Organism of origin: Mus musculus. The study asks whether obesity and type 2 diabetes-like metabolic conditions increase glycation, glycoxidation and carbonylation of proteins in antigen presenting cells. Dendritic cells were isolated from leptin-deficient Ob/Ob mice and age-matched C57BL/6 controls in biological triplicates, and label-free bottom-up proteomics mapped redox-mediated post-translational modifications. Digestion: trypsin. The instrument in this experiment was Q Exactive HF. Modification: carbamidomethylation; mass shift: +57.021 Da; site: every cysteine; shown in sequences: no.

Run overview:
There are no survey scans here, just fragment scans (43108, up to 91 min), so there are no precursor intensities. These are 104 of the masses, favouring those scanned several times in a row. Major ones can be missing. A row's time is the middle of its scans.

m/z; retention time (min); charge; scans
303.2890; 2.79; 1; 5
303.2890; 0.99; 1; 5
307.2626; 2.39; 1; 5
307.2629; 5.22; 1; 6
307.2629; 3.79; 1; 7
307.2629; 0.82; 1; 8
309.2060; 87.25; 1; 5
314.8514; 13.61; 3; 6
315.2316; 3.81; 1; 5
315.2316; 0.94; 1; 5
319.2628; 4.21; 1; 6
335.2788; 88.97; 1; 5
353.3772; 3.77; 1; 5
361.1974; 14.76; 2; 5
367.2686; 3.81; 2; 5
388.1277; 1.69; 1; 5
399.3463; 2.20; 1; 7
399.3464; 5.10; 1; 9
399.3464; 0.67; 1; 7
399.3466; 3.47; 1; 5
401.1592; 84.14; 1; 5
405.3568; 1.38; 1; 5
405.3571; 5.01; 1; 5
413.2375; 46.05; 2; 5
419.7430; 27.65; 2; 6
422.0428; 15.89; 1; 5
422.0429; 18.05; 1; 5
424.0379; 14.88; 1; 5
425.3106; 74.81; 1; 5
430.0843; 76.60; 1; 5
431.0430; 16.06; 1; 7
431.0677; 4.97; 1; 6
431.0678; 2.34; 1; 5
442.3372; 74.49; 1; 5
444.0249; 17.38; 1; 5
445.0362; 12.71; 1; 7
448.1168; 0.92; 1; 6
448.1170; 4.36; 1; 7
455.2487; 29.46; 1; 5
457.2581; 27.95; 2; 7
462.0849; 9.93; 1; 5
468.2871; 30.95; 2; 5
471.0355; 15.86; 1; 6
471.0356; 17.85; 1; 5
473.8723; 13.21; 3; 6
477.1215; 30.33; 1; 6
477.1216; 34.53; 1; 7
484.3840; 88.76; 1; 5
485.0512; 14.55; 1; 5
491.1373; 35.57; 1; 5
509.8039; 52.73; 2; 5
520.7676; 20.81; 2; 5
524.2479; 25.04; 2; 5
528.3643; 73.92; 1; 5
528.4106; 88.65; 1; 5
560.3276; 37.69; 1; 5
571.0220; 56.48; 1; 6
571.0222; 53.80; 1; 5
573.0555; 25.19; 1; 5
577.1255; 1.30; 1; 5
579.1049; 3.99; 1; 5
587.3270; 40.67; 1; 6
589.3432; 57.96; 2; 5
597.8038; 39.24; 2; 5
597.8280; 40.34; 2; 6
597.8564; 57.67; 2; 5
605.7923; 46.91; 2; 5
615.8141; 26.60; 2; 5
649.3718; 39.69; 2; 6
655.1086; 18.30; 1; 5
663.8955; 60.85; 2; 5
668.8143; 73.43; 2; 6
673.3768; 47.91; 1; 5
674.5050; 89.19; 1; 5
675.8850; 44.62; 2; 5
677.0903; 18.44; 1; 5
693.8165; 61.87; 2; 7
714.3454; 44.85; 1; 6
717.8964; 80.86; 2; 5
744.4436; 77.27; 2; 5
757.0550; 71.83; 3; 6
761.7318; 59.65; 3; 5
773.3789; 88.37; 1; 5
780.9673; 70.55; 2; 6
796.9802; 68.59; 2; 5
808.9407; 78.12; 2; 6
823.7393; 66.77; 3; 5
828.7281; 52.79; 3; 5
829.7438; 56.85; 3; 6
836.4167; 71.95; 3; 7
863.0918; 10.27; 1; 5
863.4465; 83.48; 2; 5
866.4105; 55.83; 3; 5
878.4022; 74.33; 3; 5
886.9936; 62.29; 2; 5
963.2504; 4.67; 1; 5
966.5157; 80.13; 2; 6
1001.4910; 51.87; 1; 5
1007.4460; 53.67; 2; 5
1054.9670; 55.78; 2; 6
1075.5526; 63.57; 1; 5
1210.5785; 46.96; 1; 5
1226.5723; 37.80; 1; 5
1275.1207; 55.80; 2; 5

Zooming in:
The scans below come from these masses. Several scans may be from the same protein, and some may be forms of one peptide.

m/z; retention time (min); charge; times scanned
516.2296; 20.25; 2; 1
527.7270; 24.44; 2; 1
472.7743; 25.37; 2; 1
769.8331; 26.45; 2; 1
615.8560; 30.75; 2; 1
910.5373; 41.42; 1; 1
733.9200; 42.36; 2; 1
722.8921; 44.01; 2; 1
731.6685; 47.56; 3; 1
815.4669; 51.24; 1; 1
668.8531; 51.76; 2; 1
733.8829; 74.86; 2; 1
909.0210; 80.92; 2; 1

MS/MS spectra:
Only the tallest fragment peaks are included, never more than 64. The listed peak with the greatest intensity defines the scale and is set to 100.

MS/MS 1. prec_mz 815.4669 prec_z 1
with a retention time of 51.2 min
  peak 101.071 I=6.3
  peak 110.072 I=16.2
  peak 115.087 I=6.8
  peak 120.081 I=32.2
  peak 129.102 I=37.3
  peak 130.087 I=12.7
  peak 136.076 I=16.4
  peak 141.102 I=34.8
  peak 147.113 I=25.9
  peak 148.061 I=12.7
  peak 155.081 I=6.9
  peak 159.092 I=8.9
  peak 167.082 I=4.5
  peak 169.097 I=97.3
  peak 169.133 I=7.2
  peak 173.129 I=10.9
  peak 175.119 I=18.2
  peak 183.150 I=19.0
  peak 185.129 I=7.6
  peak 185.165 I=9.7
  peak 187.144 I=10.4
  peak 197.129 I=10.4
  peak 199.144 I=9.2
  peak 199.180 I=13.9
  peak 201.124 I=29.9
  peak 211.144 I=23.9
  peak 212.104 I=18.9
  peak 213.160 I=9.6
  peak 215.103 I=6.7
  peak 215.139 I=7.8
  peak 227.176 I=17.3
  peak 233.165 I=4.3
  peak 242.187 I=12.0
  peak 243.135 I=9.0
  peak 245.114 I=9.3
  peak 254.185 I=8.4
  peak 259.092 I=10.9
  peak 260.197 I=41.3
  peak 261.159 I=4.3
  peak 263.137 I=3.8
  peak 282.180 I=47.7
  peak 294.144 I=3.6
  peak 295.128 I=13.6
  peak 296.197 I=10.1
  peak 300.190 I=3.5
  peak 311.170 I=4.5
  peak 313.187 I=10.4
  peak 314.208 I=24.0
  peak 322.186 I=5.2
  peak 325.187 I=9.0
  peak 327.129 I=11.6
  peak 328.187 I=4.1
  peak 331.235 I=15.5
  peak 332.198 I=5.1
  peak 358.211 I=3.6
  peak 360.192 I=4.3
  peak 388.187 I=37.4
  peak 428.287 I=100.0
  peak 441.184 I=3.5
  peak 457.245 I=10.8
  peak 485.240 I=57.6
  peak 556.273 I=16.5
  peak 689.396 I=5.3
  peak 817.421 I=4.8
First choice: (pyro)-QYLPALK (almost certain, 99%)
From: Fibrinogen alpha chain (Fga, E9PV24)
Peak assignments: 147.11: y1, 260.20: y2, 331.24: y3, 428.29: y4, 388.19: b3, 485.24: b4, 556.27: b5, 129.10: y1-H2O, 242.19: y2-H2O, 360.19: a3, 457.25: a4, 282.18: int. LPA, 101.07: immonium Q, 136.08: immonium Y

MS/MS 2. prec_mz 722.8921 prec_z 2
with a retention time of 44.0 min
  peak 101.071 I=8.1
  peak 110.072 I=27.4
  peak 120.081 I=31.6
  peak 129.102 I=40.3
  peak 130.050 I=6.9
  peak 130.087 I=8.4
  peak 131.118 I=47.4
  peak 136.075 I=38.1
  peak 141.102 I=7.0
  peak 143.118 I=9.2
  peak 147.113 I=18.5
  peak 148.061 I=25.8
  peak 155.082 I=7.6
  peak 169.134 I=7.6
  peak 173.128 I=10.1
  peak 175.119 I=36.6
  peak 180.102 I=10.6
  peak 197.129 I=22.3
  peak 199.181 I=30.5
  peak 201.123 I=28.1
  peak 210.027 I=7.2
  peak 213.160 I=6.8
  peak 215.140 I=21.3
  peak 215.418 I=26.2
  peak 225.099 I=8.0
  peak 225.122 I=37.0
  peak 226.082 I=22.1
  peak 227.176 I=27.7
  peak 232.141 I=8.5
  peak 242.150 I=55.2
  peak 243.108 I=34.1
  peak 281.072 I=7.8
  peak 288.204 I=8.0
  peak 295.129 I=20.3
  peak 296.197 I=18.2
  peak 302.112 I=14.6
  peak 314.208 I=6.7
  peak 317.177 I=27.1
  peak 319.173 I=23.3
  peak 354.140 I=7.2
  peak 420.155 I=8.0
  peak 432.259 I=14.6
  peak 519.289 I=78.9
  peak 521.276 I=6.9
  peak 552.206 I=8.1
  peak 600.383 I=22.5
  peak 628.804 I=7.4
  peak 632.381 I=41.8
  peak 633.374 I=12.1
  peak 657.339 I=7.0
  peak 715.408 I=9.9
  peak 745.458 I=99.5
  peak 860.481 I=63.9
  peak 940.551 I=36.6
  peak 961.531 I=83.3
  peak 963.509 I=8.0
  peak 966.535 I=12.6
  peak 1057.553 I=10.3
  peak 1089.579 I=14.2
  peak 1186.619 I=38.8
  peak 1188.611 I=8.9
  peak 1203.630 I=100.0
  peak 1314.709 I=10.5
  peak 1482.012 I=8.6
First choice: IQNQTDLLSLSGR (almost certain, 99%)
From: Isoleucine--tRNA ligase, cytoplasmic (Iars1, Q8BU30)
Peak assignments: 175.12: y1, 232.14: y2, 319.17: y3, 432.26: y4, 519.29: y5, 632.38: y6, 745.46: y7, 860.48: y8, 961.53: y9, 1089.58: y10, 1203.63: y11, 242.15: b2, 1186.62: y11-NH3, 657.34: y12-H2O++, 225.12: b2-NH3, 173.13: int. LS-CO, 199.18: int. LL-CO, 201.12: int. LS, 227.18: int. LL, 243.11: int. QN, 296.20: int. LLS-H2O, 314.21: int. LLS, 101.07: immonium Q

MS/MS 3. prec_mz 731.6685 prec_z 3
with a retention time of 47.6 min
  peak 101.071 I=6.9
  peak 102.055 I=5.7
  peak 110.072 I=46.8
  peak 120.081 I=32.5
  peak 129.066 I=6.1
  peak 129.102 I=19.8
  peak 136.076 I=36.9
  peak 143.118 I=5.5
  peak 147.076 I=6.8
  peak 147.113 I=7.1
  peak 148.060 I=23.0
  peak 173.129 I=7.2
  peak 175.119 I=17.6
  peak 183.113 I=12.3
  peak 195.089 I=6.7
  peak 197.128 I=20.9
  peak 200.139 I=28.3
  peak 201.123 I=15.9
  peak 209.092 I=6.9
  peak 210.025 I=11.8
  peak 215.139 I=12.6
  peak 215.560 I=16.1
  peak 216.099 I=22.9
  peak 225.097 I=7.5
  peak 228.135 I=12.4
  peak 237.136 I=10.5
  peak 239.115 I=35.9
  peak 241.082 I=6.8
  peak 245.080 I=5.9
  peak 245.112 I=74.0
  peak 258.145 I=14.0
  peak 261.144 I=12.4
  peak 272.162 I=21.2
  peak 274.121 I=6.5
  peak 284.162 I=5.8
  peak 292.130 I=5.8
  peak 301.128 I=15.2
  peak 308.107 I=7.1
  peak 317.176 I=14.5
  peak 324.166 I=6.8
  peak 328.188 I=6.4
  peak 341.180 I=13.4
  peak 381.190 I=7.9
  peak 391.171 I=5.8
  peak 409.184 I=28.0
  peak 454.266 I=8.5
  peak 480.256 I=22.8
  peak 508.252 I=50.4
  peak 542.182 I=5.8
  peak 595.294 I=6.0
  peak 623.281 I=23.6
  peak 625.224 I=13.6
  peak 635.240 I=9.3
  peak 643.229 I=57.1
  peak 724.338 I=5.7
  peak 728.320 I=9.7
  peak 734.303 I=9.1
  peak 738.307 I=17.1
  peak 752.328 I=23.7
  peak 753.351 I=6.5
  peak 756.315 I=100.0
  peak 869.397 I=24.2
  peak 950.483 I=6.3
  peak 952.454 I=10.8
First choice: THSDSDILTNIEDPSSHVPE (highly likely, 90%)
From: Fibrinogen alpha chain (Fga, E9PV24)
Peak assignments: 148.06: y1, 245.11: y2, 239.12: b2, 643.23: b6, 756.32: b7, 869.40: b8, 625.22: b6-H2O, 738.31: b7-H2O, 728.32: a7, 324.17: int. SHV, 409.18: int. PSSH, 508.25: int. PSSHV, 102.06: immonium E, 110.07: immonium H

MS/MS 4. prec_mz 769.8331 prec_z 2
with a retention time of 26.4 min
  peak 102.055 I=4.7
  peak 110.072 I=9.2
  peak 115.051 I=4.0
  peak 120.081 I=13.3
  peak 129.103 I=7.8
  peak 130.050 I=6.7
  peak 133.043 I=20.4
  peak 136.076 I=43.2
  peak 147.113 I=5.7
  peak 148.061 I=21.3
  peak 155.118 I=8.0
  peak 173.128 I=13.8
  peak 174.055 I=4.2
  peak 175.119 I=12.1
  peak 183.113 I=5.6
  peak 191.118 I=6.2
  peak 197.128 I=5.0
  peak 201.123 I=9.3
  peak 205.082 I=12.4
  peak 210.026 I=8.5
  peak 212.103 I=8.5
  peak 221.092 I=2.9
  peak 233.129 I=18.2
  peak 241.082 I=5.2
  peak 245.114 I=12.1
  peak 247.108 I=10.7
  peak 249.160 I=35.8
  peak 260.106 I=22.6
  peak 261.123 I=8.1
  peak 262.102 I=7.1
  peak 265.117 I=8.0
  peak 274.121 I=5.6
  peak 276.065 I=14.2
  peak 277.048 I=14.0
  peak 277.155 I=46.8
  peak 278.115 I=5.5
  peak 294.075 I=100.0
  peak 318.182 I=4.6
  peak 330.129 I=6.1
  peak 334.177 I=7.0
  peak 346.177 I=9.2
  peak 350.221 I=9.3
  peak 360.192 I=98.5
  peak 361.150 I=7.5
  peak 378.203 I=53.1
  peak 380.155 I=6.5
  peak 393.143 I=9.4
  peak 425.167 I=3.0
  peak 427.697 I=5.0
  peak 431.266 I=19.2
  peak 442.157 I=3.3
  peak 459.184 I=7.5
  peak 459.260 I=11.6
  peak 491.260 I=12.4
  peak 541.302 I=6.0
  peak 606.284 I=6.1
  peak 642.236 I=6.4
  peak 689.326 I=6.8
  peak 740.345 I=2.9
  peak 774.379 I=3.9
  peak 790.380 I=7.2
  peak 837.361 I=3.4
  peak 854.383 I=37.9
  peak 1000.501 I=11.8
First choice: VLHM(ox)DQNPYYGGE (highly likely, 90%)
From: Rab GDP dissociation inhibitor beta (Gdi2, Q61598)
Peak assignments: 148.06: y1, 205.08: y2, 262.10: y3, 425.17: y4, 350.22: b3, 740.35: b6, 854.38: b7, 427.70: b7++, 130.05: y1-H2O, 790.38: b7-CH4SO, 837.36: b7-NH3, 102.06: immonium E, 110.07: immonium H, 136.08: immonium Y

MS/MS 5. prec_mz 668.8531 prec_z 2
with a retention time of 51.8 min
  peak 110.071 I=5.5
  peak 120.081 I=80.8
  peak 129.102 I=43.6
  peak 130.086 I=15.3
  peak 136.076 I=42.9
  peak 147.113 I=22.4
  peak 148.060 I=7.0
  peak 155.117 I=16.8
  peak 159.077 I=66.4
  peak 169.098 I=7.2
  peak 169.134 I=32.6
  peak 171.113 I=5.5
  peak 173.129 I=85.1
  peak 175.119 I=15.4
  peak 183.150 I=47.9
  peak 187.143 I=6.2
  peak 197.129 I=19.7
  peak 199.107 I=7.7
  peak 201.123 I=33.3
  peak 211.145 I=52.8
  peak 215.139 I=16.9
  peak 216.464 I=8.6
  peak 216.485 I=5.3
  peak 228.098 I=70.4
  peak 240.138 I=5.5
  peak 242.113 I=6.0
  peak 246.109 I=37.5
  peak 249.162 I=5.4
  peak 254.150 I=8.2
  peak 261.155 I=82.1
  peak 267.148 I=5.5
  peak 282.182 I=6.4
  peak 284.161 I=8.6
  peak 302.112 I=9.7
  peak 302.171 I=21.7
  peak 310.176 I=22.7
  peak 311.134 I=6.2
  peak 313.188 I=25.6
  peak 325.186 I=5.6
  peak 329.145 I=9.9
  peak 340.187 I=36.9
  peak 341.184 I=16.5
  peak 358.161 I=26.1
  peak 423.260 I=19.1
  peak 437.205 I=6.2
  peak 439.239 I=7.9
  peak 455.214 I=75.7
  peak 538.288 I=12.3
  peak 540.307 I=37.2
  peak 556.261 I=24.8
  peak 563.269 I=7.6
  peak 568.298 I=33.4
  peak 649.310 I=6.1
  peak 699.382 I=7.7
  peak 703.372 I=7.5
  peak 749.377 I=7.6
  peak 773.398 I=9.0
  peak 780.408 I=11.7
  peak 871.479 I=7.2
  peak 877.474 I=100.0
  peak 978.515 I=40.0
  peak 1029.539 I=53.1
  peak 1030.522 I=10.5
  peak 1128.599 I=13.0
First choice: SASITPLEDLYK (almost certain, 99%)
From: Rab GDP dissociation inhibitor beta (Gdi2, Q61598)
Peak assignments: 147.11: y1, 310.18: y2, 423.26: y3, 538.29: y4, 780.41: y6, 877.47: y7, 439.24: y7++, 978.52: y8, 159.08: b2, 246.11: b3, 129.10: y1-H2O, 130.09: y1-NH3, 228.10: b3-H2O, 341.18: b4-H2O, 284.16: int. SIT-H2O, 302.17: int. SIT, 340.19: int. PLE, 358.16: int. LED, 455.21: int. PLED, 568.30: int. PLEDL, 136.08: immonium Y

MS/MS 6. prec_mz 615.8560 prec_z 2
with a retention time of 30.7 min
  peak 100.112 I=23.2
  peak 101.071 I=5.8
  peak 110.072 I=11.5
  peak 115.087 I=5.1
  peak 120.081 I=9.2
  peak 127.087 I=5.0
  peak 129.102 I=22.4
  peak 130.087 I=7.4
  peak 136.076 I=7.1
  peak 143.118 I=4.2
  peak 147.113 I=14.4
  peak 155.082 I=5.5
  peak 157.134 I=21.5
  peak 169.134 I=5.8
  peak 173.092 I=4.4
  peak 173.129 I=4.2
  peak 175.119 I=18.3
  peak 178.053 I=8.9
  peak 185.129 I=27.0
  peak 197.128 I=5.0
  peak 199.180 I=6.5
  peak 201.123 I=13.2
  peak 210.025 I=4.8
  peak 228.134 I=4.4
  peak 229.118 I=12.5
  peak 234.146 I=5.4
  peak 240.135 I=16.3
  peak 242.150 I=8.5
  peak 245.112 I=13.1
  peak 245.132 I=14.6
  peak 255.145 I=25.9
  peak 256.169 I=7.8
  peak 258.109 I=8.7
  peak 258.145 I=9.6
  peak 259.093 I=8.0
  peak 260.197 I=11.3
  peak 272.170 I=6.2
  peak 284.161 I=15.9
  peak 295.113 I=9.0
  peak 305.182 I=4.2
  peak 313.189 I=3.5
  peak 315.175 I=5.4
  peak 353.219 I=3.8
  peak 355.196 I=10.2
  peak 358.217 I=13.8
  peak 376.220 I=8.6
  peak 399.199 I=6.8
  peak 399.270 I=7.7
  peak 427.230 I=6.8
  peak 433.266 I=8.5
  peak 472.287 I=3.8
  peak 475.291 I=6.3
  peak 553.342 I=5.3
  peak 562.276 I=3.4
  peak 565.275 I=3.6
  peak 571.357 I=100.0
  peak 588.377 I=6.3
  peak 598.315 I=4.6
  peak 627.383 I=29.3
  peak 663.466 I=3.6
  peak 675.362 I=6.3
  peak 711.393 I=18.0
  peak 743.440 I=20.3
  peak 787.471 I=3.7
First choice: IAASTAQLVAASK (almost certain, 99%)
From: Huntingtin-interacting protein 1-related protein (Hip1r, Q9JKY5) (or a close relative)
Peak assignments: 147.11: y1, 234.15: y2, 305.18: y3, 376.22: y4, 475.29: y5, 588.38: y6, 787.47: y8, 185.13: b2, 256.17: b3, 129.10: y1-H2O, 130.09: y1-NH3, 157.13: a2, 101.07: immonium Q

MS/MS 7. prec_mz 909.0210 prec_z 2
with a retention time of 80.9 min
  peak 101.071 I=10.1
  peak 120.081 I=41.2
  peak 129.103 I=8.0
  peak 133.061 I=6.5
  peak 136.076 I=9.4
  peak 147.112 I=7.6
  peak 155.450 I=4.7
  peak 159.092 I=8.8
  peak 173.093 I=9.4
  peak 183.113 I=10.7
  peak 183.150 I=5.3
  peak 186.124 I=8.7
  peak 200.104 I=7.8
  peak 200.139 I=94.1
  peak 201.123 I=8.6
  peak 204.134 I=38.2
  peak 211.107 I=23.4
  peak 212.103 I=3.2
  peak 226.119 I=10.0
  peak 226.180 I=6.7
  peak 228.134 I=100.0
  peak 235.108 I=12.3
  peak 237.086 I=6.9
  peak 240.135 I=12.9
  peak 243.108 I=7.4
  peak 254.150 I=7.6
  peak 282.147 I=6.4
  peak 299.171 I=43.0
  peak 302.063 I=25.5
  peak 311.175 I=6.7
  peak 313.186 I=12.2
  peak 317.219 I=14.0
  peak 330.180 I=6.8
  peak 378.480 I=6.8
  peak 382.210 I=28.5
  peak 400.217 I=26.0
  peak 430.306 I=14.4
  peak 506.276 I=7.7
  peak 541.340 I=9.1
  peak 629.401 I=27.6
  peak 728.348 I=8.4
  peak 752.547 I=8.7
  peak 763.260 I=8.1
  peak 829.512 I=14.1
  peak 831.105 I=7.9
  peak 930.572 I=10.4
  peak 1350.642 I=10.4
First choice: NLATATTTLTSLAQLLGK (almost certain, 99%)
From: GPI-anchor transamidase component PIGS (Pigs, Q6PD26)
Peak assignments: 147.11: y1, 204.13: y2, 317.22: y3, 430.31: y4, 629.40: y6, 829.51: y8, 930.57: y9, 228.13: b2, 299.17: b3, 400.22: b4, 129.10: y1-H2O, 186.12: y2-H2O, 541.34: y5-NH3, 211.11: b2-NH3, 282.15: b3-NH3, 382.21: b4-H2O, 200.14: a2, 173.09: int. AT, 183.11: int. SL-H2O, 200.10: int. AQ, 201.12: int. SL, 313.19: int. LAQ, 101.07: immonium Q

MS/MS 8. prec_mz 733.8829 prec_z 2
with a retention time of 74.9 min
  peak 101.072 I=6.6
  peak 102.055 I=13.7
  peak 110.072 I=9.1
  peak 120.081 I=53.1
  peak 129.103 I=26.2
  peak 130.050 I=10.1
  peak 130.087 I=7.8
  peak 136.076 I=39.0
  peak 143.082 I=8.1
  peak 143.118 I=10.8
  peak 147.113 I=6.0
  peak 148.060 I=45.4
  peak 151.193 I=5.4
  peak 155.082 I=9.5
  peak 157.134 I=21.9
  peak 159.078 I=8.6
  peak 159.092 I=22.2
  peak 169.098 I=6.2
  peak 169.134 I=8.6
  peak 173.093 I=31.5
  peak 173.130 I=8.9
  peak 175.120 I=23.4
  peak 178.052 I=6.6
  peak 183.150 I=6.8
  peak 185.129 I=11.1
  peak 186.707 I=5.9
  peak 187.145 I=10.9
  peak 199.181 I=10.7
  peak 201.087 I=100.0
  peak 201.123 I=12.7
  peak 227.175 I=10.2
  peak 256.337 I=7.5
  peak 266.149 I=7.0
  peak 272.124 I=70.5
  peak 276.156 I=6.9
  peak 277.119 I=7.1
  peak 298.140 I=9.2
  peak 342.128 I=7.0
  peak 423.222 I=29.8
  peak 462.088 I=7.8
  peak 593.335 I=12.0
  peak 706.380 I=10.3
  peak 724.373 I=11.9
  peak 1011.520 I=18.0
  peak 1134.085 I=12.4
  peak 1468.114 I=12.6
First choice: AEALASSLMGLFEK (almost certain, 99%)
From: Rab GDP dissociation inhibitor beta (Gdi2, Q61598)
Peak assignments: 147.11: y1, 276.16: y2, 423.22: y3, 593.34: y5, 724.37: y6, 1011.52: y9, 201.09: b2, 272.12: b3, 129.10: y1-H2O, 130.09: y1-NH3, 173.09: a2, 157.13: int. AL-CO, 159.08: int. AS, 173.13: int. SL-CO, 185.13: int. AL, 201.12: int. SL, 277.12: int. FE, 102.06: immonium E, 120.08: immonium F

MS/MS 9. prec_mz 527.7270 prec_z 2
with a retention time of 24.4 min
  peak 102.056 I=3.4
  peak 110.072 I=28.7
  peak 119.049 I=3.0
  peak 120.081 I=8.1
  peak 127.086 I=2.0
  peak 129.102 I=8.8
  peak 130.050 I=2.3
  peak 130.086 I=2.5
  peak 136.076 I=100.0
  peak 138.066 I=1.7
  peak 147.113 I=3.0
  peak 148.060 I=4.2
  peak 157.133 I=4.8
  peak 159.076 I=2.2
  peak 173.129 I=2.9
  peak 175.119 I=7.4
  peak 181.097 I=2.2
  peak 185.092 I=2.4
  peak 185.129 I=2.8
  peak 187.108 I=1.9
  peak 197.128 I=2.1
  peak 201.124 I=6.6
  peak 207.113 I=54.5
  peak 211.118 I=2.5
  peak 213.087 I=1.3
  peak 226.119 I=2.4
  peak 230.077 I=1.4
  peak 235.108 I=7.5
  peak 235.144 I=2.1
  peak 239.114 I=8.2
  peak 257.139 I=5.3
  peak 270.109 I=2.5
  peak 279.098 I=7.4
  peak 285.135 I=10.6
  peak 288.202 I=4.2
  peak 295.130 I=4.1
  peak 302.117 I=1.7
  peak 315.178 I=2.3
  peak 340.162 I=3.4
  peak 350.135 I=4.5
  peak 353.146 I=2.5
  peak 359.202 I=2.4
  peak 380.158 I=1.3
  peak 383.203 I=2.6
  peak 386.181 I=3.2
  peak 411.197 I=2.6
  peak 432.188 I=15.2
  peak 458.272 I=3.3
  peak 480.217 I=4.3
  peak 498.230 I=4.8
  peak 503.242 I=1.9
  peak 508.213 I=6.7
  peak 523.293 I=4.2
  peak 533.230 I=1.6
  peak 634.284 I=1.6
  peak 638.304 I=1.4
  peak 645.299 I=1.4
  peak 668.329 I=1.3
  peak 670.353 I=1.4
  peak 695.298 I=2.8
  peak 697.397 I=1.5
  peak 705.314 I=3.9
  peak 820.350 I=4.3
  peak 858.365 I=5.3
First choice: AYDATTHFE (highly likely, 95%)
From: Rab GDP dissociation inhibitor beta (Gdi2, Q61598)
Peak assignments: 148.06: y1, 295.13: y2, 432.19: y3, 533.23: y4, 634.28: y5, 705.31: y6, 820.35: y7, 235.11: b2, 350.14: b3, 130.05: y1-H2O, 207.11: a2, 211.12: int. TH-CO, 239.11: int. TH, 257.14: int. HF-CO, 279.10: int. YD, 285.14: int. HF, 340.16: int. TTH, 386.18: int. THF, 411.20: int. ATTH, 102.06: immonium E, 110.07: immonium H, 120.08: immonium F, 136.08: immonium Y

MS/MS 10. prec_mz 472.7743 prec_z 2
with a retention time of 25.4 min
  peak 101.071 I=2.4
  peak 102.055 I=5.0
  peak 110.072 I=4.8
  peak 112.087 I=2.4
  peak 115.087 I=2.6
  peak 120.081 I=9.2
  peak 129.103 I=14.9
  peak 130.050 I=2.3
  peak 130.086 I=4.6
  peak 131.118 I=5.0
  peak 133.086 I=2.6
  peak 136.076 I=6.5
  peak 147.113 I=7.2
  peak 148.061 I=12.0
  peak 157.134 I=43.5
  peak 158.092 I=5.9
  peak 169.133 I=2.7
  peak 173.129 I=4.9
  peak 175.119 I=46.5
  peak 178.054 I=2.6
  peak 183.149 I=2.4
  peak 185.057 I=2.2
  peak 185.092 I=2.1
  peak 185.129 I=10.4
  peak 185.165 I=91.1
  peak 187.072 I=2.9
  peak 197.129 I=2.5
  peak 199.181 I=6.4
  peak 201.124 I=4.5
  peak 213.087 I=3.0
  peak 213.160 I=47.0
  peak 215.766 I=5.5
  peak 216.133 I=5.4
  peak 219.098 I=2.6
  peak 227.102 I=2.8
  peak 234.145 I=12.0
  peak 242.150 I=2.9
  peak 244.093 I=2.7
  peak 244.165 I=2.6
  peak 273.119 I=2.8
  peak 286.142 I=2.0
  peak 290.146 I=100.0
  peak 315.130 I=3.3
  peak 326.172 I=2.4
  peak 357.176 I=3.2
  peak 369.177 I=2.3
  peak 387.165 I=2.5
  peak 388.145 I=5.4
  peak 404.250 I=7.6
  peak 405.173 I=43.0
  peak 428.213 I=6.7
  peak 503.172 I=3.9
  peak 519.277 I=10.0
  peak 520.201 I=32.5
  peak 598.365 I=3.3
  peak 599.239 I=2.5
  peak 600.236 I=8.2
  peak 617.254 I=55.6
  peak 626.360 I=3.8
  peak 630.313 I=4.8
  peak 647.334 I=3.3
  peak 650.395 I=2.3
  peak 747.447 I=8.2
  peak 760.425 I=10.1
First choice: AILQDAVSK (highly likely, 90%)
From: Huntingtin-interacting protein 1-related protein (Hip1r, Q9JKY5)
Peak assignments: 147.11: y1, 234.15: y2, 404.25: y4, 519.28: y5, 647.33: y6, 760.43: y7, 185.13: b2, 129.10: y1-H2O, 130.09: y1-NH3, 216.13: y2-H2O, 630.31: y6-NH3, 157.13: a2, 101.07: immonium Q

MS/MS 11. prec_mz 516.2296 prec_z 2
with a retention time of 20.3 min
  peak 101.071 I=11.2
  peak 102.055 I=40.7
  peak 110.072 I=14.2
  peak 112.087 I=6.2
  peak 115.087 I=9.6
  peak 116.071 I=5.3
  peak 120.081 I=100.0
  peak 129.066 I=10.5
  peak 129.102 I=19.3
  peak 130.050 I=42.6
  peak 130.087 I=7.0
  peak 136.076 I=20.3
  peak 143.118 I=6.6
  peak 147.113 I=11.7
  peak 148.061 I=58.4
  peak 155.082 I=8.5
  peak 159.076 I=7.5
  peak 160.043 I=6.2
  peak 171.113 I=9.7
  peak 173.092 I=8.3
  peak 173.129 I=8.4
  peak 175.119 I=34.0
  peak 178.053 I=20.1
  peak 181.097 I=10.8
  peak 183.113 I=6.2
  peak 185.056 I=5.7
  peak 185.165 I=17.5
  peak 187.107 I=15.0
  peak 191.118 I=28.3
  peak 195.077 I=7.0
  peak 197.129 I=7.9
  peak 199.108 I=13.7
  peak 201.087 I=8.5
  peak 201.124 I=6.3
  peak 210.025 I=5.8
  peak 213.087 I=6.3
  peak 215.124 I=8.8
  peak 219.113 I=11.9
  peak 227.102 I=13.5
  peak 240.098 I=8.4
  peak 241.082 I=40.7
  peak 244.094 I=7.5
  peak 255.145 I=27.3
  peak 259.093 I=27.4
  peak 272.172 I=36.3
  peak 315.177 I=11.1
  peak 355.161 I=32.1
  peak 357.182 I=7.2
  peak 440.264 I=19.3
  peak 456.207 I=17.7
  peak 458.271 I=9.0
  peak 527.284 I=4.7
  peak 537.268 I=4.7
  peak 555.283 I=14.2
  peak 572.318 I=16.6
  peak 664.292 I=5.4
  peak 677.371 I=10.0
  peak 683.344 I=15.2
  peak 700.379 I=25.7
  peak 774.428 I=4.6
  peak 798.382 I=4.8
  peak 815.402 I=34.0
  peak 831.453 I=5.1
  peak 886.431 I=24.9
First choice: TPEQVAEEE (almost certain, 98%)
From: DNA methyltransferase 1-associated protein 1 (Dmap1, Q9JI44)
Peak assignments: 148.06: y1, 199.11: b2, 456.21: b4, 555.28: b5, 130.05: y1-H2O, 259.09: y2-H2O, 181.10: b2-H2O, 537.27: b5-H2O, 171.11: a2, 527.28: a5, 101.07: immonium Q, 102.06: immonium E

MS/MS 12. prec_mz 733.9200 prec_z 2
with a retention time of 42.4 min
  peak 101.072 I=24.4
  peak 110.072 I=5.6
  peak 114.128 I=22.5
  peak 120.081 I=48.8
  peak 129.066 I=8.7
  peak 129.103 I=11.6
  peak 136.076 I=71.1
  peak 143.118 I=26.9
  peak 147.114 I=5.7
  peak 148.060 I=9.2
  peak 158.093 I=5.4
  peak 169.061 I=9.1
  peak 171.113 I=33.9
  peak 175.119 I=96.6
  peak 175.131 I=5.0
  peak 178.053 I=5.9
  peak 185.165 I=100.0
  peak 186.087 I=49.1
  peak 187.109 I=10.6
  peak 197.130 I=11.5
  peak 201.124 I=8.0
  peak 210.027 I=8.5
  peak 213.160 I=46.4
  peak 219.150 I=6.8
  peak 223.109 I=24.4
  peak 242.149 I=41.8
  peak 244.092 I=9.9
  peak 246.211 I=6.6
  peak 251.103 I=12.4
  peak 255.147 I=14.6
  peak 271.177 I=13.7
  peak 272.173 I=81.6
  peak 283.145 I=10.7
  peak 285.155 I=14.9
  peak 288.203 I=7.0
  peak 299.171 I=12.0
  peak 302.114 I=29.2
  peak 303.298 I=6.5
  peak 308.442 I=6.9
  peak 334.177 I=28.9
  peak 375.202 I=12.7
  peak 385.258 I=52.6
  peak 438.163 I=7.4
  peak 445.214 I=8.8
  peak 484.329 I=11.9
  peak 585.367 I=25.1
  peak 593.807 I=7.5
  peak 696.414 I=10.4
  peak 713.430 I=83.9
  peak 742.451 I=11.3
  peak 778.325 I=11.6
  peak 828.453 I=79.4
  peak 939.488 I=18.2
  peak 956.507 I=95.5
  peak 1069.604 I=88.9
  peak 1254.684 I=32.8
First choice: LVGQLQDQTVLPR (almost certain, 99%)
From: Huntingtin-interacting protein 1-related protein (Hip1r, Q9JKY5)
Peak assignments: 175.12: y1, 272.17: y2, 385.26: y3, 484.33: y4, 585.37: y5, 713.43: y6, 828.45: y7, 956.51: y8, 1069.60: y9, 1254.68: y11, 213.16: b2, 158.09: y1-NH3, 255.15: y2-NH3, 696.41: y6-NH3, 939.49: y8-NH3, 185.17: a2, 186.09: int. GQ, 201.12: int. TV, 242.15: int. QL, 244.09: int. QD, 285.16: int. VGQ, 299.17: int. GQL, 101.07: immonium Q

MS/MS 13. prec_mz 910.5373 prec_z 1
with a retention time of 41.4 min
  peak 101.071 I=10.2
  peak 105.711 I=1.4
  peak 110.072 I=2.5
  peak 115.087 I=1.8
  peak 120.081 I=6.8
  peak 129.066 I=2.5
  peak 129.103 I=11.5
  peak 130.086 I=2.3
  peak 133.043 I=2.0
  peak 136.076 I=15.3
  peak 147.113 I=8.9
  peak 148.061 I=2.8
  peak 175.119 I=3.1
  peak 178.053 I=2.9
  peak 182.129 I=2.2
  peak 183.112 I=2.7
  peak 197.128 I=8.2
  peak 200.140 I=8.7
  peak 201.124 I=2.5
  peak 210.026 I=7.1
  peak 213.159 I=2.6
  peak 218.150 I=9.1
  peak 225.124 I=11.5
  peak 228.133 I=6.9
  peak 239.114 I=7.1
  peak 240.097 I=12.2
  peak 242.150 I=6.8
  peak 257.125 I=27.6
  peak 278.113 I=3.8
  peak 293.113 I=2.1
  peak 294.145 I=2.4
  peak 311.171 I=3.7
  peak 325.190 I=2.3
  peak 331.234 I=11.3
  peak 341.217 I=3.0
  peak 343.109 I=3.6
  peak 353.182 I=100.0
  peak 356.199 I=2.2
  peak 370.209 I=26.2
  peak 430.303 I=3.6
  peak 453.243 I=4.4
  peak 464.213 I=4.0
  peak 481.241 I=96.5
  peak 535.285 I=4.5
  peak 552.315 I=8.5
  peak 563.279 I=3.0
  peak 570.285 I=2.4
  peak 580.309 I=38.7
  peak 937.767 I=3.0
First choice: (pyro)-QLQQVIAK (almost certain, 99%)
From: Fibrinogen alpha chain (Fga, E9PV24)
Peak assignments: 147.11: y1, 218.15: y2, 331.23: y3, 430.30: y4, 225.12: b2, 353.18: b3, 481.24: b4, 580.31: b5, 129.10: y1-H2O, 200.14: y2-H2O, 464.21: b4-NH3, 563.28: b5-NH3, 197.13: a2, 325.19: a3, 453.24: a4, 552.32: a5, 213.16: int. VI, 228.13: int. QV, 242.15: int. LQ, 257.13: int. QQ, 341.22: int. QVI, 370.21: int. LQQ, 101.07: immonium Q

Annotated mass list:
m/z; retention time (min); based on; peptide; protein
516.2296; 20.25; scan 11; TPEQVAEEE; Dmap1
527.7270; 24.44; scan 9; AYDATTHFE; Gdi2
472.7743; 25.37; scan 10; AILQDAVSK; Hip1r
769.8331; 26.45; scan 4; VLHM(ox)DQNPYYGGE; Gdi2
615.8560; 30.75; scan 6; IAASTAQLVAASK; Hip1r (or a close relative)
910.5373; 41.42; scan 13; (pyro)-QLQQVIAK; Fga
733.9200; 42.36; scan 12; LVGQLQDQTVLPR; Hip1r
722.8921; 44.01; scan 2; IQNQTDLLSLSGR; Iars1
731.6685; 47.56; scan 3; THSDSDILTNIEDPSSHVPE; Fga
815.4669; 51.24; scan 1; (pyro)-QYLPALK; Fga
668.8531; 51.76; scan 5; SASITPLEDLYK; Gdi2
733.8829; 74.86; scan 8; AEALASSLMGLFEK; Gdi2
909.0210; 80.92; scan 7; NLATATTTLTSLAQLLGK; Pigs

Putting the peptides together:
- Scans 1, 3 and 13: 3 peptides of Fibrinogen alpha chain (Fga, E9PV24). These scans cover residues 204-211, 220-226 and 486-505 of its 789 residues.
- Scans 4, 5, 8 and 9: 4 peptides of Rab GDP dissociation inhibitor beta (Gdi2, Q61598). These scans cover residues 30-54, 124-137 and 403-411 of its 445 residues.
- Scans 6, 10 and 12: 3 peptides of Huntingtin-interacting protein 1-related protein (Hip1r, Q9JKY5). These scans cover residues 633-641, 735-747 and 910-922 of its 1068 residues. 1 of the peptides could also come from a close relative.